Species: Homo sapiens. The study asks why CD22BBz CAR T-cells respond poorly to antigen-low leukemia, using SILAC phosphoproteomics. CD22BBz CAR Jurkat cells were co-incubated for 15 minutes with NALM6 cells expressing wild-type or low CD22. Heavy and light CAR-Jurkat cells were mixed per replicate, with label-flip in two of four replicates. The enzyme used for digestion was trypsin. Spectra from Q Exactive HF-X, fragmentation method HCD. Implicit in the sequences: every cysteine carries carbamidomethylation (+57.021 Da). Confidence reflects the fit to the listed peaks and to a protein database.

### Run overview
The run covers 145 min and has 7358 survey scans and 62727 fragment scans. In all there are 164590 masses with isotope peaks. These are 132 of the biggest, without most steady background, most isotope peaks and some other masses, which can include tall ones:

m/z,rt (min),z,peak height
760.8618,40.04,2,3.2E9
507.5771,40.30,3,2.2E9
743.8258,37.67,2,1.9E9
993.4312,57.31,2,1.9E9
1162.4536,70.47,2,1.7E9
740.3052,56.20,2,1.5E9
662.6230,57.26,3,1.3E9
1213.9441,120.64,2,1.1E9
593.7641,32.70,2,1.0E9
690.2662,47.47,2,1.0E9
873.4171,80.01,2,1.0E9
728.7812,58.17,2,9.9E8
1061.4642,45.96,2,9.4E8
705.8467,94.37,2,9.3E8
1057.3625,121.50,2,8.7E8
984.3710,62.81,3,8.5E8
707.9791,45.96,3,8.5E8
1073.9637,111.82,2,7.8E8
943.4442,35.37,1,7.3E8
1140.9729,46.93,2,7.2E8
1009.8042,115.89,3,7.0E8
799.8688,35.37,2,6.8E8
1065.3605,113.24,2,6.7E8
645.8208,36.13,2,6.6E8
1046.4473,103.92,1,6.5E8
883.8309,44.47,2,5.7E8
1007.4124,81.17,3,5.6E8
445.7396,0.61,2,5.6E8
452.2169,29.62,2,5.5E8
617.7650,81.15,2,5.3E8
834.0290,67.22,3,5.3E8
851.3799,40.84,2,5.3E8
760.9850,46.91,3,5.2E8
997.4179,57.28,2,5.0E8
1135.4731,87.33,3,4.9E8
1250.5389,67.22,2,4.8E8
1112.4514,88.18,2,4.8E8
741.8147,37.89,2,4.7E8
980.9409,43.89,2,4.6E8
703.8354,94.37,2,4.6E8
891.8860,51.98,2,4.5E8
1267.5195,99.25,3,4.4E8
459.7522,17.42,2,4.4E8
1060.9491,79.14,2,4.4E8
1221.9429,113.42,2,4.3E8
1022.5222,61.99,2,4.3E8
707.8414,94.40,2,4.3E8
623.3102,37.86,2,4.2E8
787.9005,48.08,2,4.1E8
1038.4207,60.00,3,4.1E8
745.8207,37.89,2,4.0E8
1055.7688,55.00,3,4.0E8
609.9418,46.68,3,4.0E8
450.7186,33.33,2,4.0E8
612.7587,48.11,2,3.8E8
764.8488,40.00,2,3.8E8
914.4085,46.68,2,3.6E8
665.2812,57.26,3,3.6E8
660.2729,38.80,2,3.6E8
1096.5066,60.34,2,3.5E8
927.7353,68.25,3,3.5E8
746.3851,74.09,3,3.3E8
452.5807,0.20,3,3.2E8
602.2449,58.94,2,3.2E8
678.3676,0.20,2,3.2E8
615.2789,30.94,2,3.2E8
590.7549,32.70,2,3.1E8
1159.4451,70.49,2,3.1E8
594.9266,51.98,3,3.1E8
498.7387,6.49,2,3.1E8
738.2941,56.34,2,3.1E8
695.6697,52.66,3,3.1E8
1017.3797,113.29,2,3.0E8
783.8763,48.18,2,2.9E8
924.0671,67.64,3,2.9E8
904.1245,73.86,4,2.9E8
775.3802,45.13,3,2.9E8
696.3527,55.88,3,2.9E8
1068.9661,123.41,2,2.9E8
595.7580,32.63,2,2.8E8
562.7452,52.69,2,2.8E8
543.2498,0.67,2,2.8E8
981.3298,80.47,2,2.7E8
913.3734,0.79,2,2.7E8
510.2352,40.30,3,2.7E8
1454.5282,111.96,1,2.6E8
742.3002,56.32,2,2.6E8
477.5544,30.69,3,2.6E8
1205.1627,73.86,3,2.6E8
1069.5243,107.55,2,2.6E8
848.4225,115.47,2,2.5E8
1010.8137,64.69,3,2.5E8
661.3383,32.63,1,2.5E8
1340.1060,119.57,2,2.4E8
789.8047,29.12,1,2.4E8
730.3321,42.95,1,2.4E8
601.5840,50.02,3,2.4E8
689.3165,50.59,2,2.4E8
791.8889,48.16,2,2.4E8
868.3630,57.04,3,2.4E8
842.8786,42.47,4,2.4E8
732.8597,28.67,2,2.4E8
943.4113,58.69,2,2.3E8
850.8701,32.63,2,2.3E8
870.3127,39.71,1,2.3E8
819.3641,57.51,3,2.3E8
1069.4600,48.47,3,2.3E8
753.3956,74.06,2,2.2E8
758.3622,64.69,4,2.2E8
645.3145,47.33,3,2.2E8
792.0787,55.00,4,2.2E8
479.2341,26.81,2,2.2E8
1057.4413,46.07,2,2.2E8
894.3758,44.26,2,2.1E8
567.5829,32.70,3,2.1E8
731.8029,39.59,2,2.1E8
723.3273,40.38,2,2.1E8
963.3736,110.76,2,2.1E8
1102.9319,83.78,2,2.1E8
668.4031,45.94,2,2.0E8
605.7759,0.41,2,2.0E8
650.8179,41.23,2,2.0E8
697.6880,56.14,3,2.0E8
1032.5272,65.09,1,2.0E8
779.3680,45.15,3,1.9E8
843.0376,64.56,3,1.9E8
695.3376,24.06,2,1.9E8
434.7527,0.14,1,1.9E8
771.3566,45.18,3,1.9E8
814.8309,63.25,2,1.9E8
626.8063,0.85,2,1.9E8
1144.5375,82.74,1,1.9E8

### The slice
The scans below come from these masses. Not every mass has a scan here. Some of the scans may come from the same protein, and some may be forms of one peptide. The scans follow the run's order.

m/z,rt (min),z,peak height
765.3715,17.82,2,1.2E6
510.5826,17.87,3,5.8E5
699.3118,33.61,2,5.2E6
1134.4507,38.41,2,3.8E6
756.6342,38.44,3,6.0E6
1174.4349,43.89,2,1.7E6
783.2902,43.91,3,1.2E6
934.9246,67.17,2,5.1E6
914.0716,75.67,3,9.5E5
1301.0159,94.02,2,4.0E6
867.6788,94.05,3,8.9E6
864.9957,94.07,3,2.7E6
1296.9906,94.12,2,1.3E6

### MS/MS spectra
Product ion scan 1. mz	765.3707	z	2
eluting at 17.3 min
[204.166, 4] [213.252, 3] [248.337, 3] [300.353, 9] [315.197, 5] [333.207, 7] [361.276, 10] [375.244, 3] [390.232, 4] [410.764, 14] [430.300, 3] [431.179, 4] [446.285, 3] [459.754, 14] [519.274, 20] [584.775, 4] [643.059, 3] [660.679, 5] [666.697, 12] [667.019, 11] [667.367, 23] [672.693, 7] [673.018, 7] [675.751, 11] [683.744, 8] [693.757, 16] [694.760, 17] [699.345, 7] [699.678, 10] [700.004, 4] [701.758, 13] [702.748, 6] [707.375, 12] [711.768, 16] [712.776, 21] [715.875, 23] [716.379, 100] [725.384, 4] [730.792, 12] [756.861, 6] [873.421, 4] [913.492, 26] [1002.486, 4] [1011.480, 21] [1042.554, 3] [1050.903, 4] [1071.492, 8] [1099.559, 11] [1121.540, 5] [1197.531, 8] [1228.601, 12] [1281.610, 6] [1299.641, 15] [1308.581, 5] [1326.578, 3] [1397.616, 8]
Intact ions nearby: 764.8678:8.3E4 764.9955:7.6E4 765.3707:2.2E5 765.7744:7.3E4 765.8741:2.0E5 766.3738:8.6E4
Candidate sequences:
* K(+4.03)AEGEPQEES(+79.97)PLK(+4.03) (0.99)
From: Bcl-2-associated transcription factor 1 (BCLAF1, Q9NYF8)
Peak annotations: b2 = 204.166, b3-H2O = 315.197, b3 = 333.207, y3 = 361.276, b4 = 390.232, y4-H3PO4 = 430.300, b5 = 519.274, b11-H3PO4^2 = 584.775, precursor-H3PO4^2 = 716.379, precursor-NH3^2 = 756.861, b8 = 873.421, y8-H3PO4 = 913.492, b9 = 1002.486, y8 = 1011.480, y9-H3PO4 = 1042.554, b10-H3PO4 = 1071.492, y10-H3PO4 = 1099.559, y10 = 1197.531, y11-H3PO4 = 1228.601, b12-H3PO4 = 1281.610, y12-H3PO4 = 1299.641, y11-H2O = 1308.581, y11 = 1326.578, y12 = 1397.616

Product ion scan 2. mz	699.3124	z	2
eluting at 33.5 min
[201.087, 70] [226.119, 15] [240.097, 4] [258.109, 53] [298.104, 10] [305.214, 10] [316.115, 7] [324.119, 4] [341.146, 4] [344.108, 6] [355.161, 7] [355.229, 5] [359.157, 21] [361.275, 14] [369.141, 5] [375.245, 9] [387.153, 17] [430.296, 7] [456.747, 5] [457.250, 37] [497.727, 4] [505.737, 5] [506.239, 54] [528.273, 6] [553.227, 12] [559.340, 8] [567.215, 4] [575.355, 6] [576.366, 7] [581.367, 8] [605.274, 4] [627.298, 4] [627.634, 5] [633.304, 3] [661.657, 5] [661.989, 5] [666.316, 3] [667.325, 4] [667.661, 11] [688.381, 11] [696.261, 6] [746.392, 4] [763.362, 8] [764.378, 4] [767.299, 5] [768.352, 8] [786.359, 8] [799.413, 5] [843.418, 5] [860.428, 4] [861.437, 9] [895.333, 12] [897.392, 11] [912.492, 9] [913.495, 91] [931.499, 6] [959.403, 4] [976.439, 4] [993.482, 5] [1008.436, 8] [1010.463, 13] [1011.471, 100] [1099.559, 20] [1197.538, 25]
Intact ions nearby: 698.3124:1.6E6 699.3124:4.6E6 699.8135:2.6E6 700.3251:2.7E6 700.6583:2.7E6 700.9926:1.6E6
Against scan 1, this peptide measures about 132.12 Da lighter. Shared peaks include scan 1's y3, y8 and y10. Moved by the same mass: scan 1's b3 to 201.087 (b2 here), b4 to 258.109 (b3 here), b5 to 387.153 (b4 here).
Candidate sequences:
* AEGEPQEES(+79.97)PLK(+4.03) (0.99)
From: Bcl-2-associated transcription factor 1 (BCLAF1, Q9NYF8)
Peak annotations: b2 = 201.087, int(PQ) = 226.119, b3-H2O = 240.097, b3 = 258.109, int(EGE-H2O) = 298.104, int(EGE) = 316.115, int(EPQ) = 355.161, a4 = 359.157, y3 = 361.275, b4-H2O = 369.141, b4 = 387.153, y4-H3PO4 = 430.296, y8-H3PO4^2 = 457.250, y8-NH3^2 = 497.727, y8^2 = 506.239, y4 = 528.273, y5-H3PO4 = 559.340, y6-H3PO4 = 688.381, y6-H2O = 768.352, y6 = 786.359, y7-NH3 = 897.392, y8-H3PO4 = 913.495, y8 = 1011.471, y10-H3PO4 = 1099.559, y10 = 1197.538

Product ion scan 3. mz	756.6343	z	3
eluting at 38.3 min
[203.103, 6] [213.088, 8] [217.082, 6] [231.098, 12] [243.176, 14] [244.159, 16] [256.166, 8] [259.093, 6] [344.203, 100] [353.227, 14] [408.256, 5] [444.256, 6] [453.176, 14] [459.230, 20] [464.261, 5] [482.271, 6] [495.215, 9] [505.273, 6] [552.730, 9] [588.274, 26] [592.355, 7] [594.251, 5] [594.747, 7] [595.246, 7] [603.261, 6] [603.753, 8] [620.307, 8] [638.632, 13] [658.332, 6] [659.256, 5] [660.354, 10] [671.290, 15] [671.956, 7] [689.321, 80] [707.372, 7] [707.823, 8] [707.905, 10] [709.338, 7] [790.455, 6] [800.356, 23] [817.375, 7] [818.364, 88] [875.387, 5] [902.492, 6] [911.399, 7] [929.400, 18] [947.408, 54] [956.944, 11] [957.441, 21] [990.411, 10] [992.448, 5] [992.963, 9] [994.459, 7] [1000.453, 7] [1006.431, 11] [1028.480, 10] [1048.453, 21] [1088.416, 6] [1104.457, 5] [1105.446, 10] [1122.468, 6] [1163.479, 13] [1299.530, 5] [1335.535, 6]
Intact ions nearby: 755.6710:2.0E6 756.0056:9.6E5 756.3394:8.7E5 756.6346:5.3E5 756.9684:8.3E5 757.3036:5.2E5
Candidate sequences:
* QK(+4.03)FNDS(+79.97)EGDDTEETEDYR(+6.02) (0.99)
From: Bcl-2-associated transcription factor 1 (BCLAF1, Q9NYF8)
Peak annotations: int(TE-CO) = 203.103, int(TE-H2O) = 213.088, int(DT) = 217.082, int(TE) = 231.098, b2-H2O = 243.176, b2-NH3 = 244.159, int(EE) = 259.093, y2 = 344.203, b3 = 408.256, y3 = 459.230, b4-NH3 = 505.273, y4 = 588.274, y5 = 689.321, y6-H2O = 800.356, y6 = 818.364, y7-H2O = 929.400, y7 = 947.408, y8 = 1048.453, b10-H3PO4 = 1122.468, y9 = 1163.479, y11 = 1335.535

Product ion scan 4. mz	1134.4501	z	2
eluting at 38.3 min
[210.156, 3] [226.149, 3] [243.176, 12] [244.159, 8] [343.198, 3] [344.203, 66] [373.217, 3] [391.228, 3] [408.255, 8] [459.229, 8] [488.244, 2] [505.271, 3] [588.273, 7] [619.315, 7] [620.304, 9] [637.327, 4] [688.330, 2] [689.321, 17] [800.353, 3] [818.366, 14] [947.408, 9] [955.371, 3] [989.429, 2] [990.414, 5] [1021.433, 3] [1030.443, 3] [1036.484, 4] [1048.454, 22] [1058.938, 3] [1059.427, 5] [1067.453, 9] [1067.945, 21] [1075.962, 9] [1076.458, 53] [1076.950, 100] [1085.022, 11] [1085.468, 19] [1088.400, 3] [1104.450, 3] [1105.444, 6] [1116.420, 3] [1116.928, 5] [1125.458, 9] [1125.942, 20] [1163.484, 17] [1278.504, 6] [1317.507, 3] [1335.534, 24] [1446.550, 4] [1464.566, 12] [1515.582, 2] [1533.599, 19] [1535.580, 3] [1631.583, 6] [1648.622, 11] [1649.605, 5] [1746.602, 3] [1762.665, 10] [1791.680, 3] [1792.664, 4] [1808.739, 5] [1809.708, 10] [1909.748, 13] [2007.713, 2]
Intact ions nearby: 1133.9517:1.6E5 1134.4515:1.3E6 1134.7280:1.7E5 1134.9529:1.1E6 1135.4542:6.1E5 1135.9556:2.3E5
The same neutral mass as scan 3, in a different charge state and at about the same time. Shared peaks include that scan's y3, y4, y5, y6, y7, y8, y9 and y11.
Candidate sequences:
* QK(+4.03)FNDS(+79.97)EGDDTEETEDYR(+6.02) (0.99)
From: Bcl-2-associated transcription factor 1 (BCLAF1, Q9NYF8)
Peak annotations: b2-H2O = 243.176, b2-NH3 = 244.159, y2 = 344.203, b3-NH3 = 391.228, b3 = 408.255, y3 = 459.229, b4-NH3 = 505.271, y4 = 588.273, b5-H2O = 619.315, b5-NH3 = 620.304, b5 = 637.327, y5 = 689.321, y6-H2O = 800.353, y6 = 818.366, y7 = 947.408, y16-H3PO4^2 = 955.371, y17-H3PO4^2 = 1021.433, y8-H2O = 1030.443, y8 = 1048.454, precursor-H3PO4^2 = 1085.468, b9-NH3 = 1088.400, precursor-NH3^2 = 1125.942, y9 = 1163.484, y10 = 1278.504, y11 = 1335.534, y12 = 1464.566, y13-H3PO4 = 1533.599, y13 = 1631.583, y14-H3PO4 = 1648.622, y14 = 1746.602, y15-H3PO4 = 1762.665, y16-H3PO4 = 1909.748, y16 = 2007.713

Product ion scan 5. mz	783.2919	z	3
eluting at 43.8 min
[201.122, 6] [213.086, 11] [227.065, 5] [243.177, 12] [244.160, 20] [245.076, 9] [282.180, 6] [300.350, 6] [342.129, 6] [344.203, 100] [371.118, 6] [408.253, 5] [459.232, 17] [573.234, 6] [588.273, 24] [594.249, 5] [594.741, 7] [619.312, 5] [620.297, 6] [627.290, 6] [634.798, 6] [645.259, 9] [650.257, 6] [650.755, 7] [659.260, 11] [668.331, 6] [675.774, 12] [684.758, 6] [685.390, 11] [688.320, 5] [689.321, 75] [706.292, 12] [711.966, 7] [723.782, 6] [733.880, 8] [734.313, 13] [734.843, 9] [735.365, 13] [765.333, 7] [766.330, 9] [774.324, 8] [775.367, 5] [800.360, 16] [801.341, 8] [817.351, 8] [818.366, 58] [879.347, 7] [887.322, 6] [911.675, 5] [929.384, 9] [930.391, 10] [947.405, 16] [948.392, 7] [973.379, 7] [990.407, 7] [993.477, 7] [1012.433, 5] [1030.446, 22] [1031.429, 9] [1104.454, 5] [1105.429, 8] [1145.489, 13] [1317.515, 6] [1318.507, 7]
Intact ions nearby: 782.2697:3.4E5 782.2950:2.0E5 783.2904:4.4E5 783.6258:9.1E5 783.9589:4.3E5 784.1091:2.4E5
Compared with scan 4, the neutral mass is about 79.97 Da heavier. Shared peaks include that scan's b3, y2, y3, y4, y5, y6 and y7.
Candidate sequences:
* QK(+4.03)FNDS(+79.97)EGDDT(+79.97)EETEDYR(+6.02) (0.99)
From: Bcl-2-associated transcription factor 1 (BCLAF1, Q9NYF8)
Peak annotations: int(ED-H2O) = 227.065, b2-H2O = 243.177, b2-NH3 = 244.160, int(ED) = 245.076, y2 = 344.203, b3 = 408.253, y3 = 459.232, y9-H3PO4^2 = 573.234, y4 = 588.273, b5-H2O = 619.312, b5-NH3 = 620.297, y11-H3PO4^2 = 659.260, y5 = 689.321, y12-H3PO4^2 = 723.782, y6-H2O = 800.360, y6-NH3 = 801.341, y6 = 818.366, y7-H2O = 929.384, y7-NH3 = 930.391, y7 = 947.405, y8-H3PO4 = 1030.446, b9 = 1105.429, y11-H3PO4 = 1317.515, y11-H3PO4+i = 1318.507

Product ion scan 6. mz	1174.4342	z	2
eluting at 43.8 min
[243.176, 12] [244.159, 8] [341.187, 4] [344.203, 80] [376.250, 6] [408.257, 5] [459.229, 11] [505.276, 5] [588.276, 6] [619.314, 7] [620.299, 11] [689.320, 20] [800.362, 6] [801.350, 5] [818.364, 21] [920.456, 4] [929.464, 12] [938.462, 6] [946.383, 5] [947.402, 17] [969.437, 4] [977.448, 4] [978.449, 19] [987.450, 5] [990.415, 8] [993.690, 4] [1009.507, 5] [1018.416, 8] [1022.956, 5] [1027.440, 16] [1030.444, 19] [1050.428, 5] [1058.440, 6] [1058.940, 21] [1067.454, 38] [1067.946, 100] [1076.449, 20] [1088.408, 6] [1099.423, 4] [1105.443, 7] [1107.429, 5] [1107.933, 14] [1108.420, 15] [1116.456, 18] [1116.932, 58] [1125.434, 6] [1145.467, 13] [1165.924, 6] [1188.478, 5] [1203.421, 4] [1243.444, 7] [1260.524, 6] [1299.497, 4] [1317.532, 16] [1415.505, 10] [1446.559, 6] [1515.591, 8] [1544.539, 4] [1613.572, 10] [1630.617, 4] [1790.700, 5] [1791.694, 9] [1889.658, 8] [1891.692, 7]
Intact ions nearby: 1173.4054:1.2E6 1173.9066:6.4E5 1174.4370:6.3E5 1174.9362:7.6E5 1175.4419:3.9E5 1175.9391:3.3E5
Same neutral mass as scan 5, in a different charge state and at about the same time. Shared peaks include scan 5's b3, y2, y3, y4, y5, y6 and y7.
Candidate sequences:
* QK(+4.03)FNDS(+79.97)EGDDT(+79.97)EETEDYR(+6.02) (0.99)
From: Bcl-2-associated transcription factor 1 (BCLAF1, Q9NYF8)
Peak annotations: b2-H2O = 243.176, b2-NH3 = 244.159, y2 = 344.203, b3 = 408.257, y3 = 459.229, b4-NH3 = 505.276, y4 = 588.276, b5-H2O = 619.314, b5-NH3 = 620.299, y5 = 689.320, y6-H2O = 800.362, y6-NH3 = 801.350, y6 = 818.364, y7 = 947.402, y8-H3PO4 = 1030.444, b9-NH3 = 1088.408, precursor-H3PO4^2 = 1125.434, y9-H3PO4 = 1145.467, precursor-NH3^2 = 1165.924, b10-NH3 = 1203.421, y9 = 1243.444, y11-H3PO4 = 1317.532, y11 = 1415.505, y12-H3PO4 = 1446.559, y12 = 1544.539, y13-H3PO4 = 1613.572, b15 = 1889.658

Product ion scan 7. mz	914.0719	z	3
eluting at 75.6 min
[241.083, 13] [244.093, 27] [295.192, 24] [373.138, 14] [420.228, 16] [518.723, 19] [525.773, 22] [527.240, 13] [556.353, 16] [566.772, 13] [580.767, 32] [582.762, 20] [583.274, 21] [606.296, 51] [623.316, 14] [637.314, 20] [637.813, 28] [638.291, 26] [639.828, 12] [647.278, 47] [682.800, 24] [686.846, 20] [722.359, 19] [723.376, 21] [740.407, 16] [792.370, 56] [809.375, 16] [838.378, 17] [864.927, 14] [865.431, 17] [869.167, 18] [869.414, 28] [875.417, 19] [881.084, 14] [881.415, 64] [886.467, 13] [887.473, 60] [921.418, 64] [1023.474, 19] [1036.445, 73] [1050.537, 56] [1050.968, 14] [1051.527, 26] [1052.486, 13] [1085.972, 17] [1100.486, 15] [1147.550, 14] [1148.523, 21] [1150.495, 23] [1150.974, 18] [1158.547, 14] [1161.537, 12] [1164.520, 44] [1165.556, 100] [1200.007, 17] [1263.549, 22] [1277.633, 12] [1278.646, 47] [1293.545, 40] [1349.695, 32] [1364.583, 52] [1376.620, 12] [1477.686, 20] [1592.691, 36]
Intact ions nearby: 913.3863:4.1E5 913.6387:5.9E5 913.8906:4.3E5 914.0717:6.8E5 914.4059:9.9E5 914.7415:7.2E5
Candidate sequences:
* GR(+6.02)AEGEWEDQEALDYFS(+79.97)DK(+4.03)ESGK(+4.03) (0.98)
From: Bcl-2-associated transcription factor 1 (BCLAF1, Q9NYF8)
Peak annotations: int(DQ) = 244.093, y3 = 295.192, int(EDQ) = 373.138, b4 = 420.228, b9^2 = 518.723, y9-H3PO4^2 = 525.773, y5 = 556.353, b10^2 = 582.762, y10-H3PO4^2 = 583.274, b6 = 606.296, y11-H3PO4^2 = 639.828, b11^2 = 647.278, b12^2 = 682.800, y7-H3PO4 = 740.407, b7 = 792.370, y7 = 838.378, precursor-H3PO4^3 = 881.415, y8-H3PO4 = 887.473, b8 = 921.418, b9 = 1036.445, y9-H3PO4 = 1050.537, y9 = 1148.523, b19-NH3^2 = 1150.495, b10 = 1164.520, y10-H3PO4 = 1165.556, y10 = 1263.549, y11-H3PO4 = 1278.646, b11 = 1293.545, y12-H3PO4 = 1349.695, b12 = 1364.583, y11 = 1376.620, b13 = 1477.686, b14 = 1592.691

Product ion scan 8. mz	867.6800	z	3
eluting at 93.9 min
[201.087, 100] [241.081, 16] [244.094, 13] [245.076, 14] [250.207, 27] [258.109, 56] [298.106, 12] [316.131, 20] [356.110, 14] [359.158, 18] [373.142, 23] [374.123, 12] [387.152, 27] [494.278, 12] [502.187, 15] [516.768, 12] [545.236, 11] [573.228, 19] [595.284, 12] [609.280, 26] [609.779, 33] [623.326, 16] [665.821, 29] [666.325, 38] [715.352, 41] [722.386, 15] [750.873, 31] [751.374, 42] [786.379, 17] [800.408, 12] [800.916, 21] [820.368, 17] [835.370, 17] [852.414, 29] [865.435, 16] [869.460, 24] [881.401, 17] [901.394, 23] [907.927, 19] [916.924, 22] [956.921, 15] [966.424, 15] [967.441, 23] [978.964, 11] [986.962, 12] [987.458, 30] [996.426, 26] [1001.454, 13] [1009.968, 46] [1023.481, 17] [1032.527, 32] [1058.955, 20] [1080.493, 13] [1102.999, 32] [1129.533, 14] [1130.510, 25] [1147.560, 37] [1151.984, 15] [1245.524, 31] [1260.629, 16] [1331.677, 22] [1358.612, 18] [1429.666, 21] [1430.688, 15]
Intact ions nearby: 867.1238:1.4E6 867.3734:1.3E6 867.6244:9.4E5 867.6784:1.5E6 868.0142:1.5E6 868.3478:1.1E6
Candidate sequences:
* AEGEWEDQEALDYFS(+79.97)DK(+4.03)ES(+79.97)GK(+4.03) (0.98)
From: Bcl-2-associated transcription factor 1 (BCLAF1, Q9NYF8)
Peak annotations: b2 = 201.087, y4-NH3^2 = 244.094, b3 = 258.109, a4 = 359.158, b4 = 387.152, a5 = 545.236, b5 = 573.228, y7-H3PO4 = 820.368, y15-H3PO4^2 = 901.394, y8-H3PO4 = 967.441, y17-H3PO4^2 = 1058.955, y9-H3PO4 = 1130.510, y19-H3PO4^2 = 1151.984, y10-H3PO4 = 1245.524, y11-H3PO4 = 1358.612, y12-H3PO4 = 1429.666

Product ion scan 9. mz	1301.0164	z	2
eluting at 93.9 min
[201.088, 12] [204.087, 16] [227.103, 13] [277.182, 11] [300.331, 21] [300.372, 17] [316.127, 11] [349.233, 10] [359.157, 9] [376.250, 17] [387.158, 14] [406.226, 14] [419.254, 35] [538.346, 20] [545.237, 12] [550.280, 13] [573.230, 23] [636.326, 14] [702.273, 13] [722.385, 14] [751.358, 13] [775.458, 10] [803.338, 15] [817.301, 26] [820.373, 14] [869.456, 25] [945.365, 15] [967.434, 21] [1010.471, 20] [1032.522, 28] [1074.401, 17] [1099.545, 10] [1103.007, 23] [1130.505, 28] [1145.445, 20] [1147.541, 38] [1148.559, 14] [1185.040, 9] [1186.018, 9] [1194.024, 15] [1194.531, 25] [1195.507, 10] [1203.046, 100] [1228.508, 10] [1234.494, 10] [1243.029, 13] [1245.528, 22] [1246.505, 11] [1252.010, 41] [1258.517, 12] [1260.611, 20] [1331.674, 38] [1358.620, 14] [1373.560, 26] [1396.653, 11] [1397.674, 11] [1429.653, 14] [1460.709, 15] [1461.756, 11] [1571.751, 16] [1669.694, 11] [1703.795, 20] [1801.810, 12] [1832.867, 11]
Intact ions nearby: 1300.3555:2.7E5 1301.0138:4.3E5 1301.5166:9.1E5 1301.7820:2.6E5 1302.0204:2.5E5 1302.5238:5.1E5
The same neutral mass as scan 8, at another charge and at about the same time. Recurring here: scan 8's b2, b4 and b5.
Candidate sequences:
* AEGEWEDQEALDYFS(+79.97)DK(+4.03)ES(+79.97)GK(+4.03) (0.95)
From: Bcl-2-associated transcription factor 1 (BCLAF1, Q9NYF8)
Peak annotations: b2 = 201.088, y3-H3PO4 = 277.182, a4 = 359.157, b4 = 387.158, y4-H3PO4 = 406.226, y5-H3PO4 = 538.346, a5 = 545.237, b5 = 573.230, y5 = 636.326, b6 = 702.273, y6 = 751.358, b7 = 817.301, y7-H3PO4 = 820.373, b8 = 945.365, y8-H3PO4 = 967.434, b9 = 1074.401, y9-H3PO4 = 1130.505, b10 = 1145.445, y10-H3PO4 = 1245.528, precursor-H3PO4^2 = 1252.010, b11 = 1258.517, y11-H3PO4 = 1358.620, b12 = 1373.560, y12-H3PO4 = 1429.653, y15-H3PO4 = 1801.810

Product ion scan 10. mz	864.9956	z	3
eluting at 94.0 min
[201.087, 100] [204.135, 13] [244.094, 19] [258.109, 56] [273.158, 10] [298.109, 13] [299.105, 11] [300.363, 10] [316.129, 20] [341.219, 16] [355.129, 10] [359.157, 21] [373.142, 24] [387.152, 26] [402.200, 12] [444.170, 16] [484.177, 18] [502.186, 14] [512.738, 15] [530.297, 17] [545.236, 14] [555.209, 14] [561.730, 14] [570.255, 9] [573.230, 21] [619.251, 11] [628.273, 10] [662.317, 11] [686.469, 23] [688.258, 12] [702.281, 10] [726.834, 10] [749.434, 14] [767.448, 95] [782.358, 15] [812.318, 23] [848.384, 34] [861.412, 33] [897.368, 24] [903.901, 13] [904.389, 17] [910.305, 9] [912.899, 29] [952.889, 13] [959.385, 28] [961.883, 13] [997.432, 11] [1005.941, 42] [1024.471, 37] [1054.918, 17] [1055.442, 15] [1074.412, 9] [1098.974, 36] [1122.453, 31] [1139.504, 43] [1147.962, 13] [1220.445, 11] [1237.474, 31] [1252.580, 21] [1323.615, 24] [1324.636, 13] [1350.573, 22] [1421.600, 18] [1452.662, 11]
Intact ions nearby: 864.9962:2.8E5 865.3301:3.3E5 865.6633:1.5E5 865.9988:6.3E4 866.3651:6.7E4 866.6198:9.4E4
Compared with scan 8, this peptide measures about 8.05 Da lighter. The peaks in common include that scan's b2, b3, b4 and b5.
Candidate sequences:
* AEGEWEDQEALDYFS(+79.97)DKES(+79.97)GK (0.99)
From: Bcl-2-associated transcription factor 1 (BCLAF1, Q9NYF8)
Peak annotations: b2 = 201.087, y2 = 204.135, int(DQ) = 244.094, b3 = 258.109, y3-H3PO4 = 273.158, int(EW) = 316.129, a4 = 359.157, b4 = 387.152, y4-H3PO4 = 402.200, y5-H3PO4 = 530.297, a5 = 545.236, b5-H2O = 555.209, y9-H3PO4^2 = 561.730, b5 = 573.230, y10-H3PO4^2 = 619.251, y5 = 628.273, b6 = 702.281, y7-H3PO4 = 812.318, y15-H3PO4^2 = 897.368, y7 = 910.305, y8-H3PO4 = 959.385, y16-H3PO4^2 = 961.883, y17-H3PO4^2 = 1054.918, b9 = 1074.412, y9-H3PO4 = 1122.453, y19-H3PO4^2 = 1147.962, y9 = 1220.445, y10-H3PO4 = 1237.474, y11-H3PO4 = 1350.573, y12-H3PO4 = 1421.600

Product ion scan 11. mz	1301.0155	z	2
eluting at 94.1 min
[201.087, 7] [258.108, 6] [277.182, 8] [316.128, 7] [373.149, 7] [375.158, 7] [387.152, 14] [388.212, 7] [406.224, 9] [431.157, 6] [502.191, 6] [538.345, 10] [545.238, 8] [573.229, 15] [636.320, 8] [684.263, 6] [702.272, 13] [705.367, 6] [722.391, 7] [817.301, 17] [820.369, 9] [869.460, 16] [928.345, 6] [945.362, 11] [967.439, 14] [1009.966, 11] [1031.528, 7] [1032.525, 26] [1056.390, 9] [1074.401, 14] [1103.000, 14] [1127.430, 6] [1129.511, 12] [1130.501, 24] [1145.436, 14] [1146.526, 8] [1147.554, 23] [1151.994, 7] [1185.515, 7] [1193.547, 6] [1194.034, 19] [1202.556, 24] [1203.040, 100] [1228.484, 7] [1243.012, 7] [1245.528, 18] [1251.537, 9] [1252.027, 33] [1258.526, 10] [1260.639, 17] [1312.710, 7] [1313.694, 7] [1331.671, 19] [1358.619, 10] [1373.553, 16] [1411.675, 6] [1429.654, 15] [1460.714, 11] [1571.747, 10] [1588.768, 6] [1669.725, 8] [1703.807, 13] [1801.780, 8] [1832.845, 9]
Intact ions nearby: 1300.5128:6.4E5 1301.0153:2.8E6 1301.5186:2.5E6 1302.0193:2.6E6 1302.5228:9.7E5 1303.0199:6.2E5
The same neutral mass as scan 8, in a different charge state and at about the same time. The peaks in common include scan 8's b2, b3, b4 and b5.
Candidate sequences:
* AEGEWEDQEALDYFS(+79.97)DK(+4.03)ES(+79.97)GK(+4.03) (0.98)
From: Bcl-2-associated transcription factor 1 (BCLAF1, Q9NYF8)
Peak annotations: b2 = 201.087, b3 = 258.108, y3-H3PO4 = 277.182, int(EW) = 316.128, int(GEW) = 373.149, y3 = 375.158, b4 = 387.152, y4-H3PO4 = 406.224, int(WED) = 431.157, int(EGEW) = 502.191, y5-H3PO4 = 538.345, a5 = 545.238, b5 = 573.229, y5 = 636.320, b6-H2O = 684.263, b6 = 702.272, b7 = 817.301, y7-H3PO4 = 820.369, b8-NH3 = 928.345, b8 = 945.362, y8-H3PO4 = 967.439, b9-H2O = 1056.390, b9 = 1074.401, b10-H2O = 1127.430, y9-H3PO4 = 1130.501, b10 = 1145.436, y19-H3PO4^2 = 1151.994, y9 = 1228.484, y10-H3PO4 = 1245.528, precursor-H3PO4^2 = 1252.027, b11 = 1258.526, y11-H3PO4 = 1358.619, b12 = 1373.553, y12-H3PO4 = 1429.654, y15-H3PO4 = 1801.780

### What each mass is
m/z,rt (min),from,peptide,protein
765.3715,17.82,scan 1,K(+4.03)AEGEPQEES(+79.97)PLK(+4.03),BCLAF1
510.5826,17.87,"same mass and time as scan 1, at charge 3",K(+4.03)AEGEPQEES(+79.97)PLK(+4.03),BCLAF1
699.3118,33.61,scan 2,AEGEPQEES(+79.97)PLK(+4.03),BCLAF1
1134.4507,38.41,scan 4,QK(+4.03)FNDS(+79.97)EGDDTEETEDYR(+6.02),BCLAF1
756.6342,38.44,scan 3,QK(+4.03)FNDS(+79.97)EGDDTEETEDYR(+6.02),BCLAF1
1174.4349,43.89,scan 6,QK(+4.03)FNDS(+79.97)EGDDT(+79.97)EETEDYR(+6.02),BCLAF1
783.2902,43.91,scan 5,QK(+4.03)FNDS(+79.97)EGDDT(+79.97)EETEDYR(+6.02),BCLAF1
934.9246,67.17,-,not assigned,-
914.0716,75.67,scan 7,GR(+6.02)AEGEWEDQEALDYFS(+79.97)DK(+4.03)ESGK(+4.03),BCLAF1
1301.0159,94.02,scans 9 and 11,AEGEWEDQEALDYFS(+79.97)DK(+4.03)ES(+79.97)GK(+4.03),BCLAF1
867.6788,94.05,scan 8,AEGEWEDQEALDYFS(+79.97)DK(+4.03)ES(+79.97)GK(+4.03),BCLAF1
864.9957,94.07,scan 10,AEGEWEDQEALDYFS(+79.97)DKES(+79.97)GK,BCLAF1
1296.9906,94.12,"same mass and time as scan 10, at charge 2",AEGEWEDQEALDYFS(+79.97)DKES(+79.97)GK,BCLAF1

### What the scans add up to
- Scans 1, 2, 3, 4, 5, 6, 7, 8, 9, 10 and 11: 5 peptides of Bcl-2-associated transcription factor 1 (BCLAF1, Q9NYF8). These scans cover residues 168-180 and 369-409 of its 920 residues.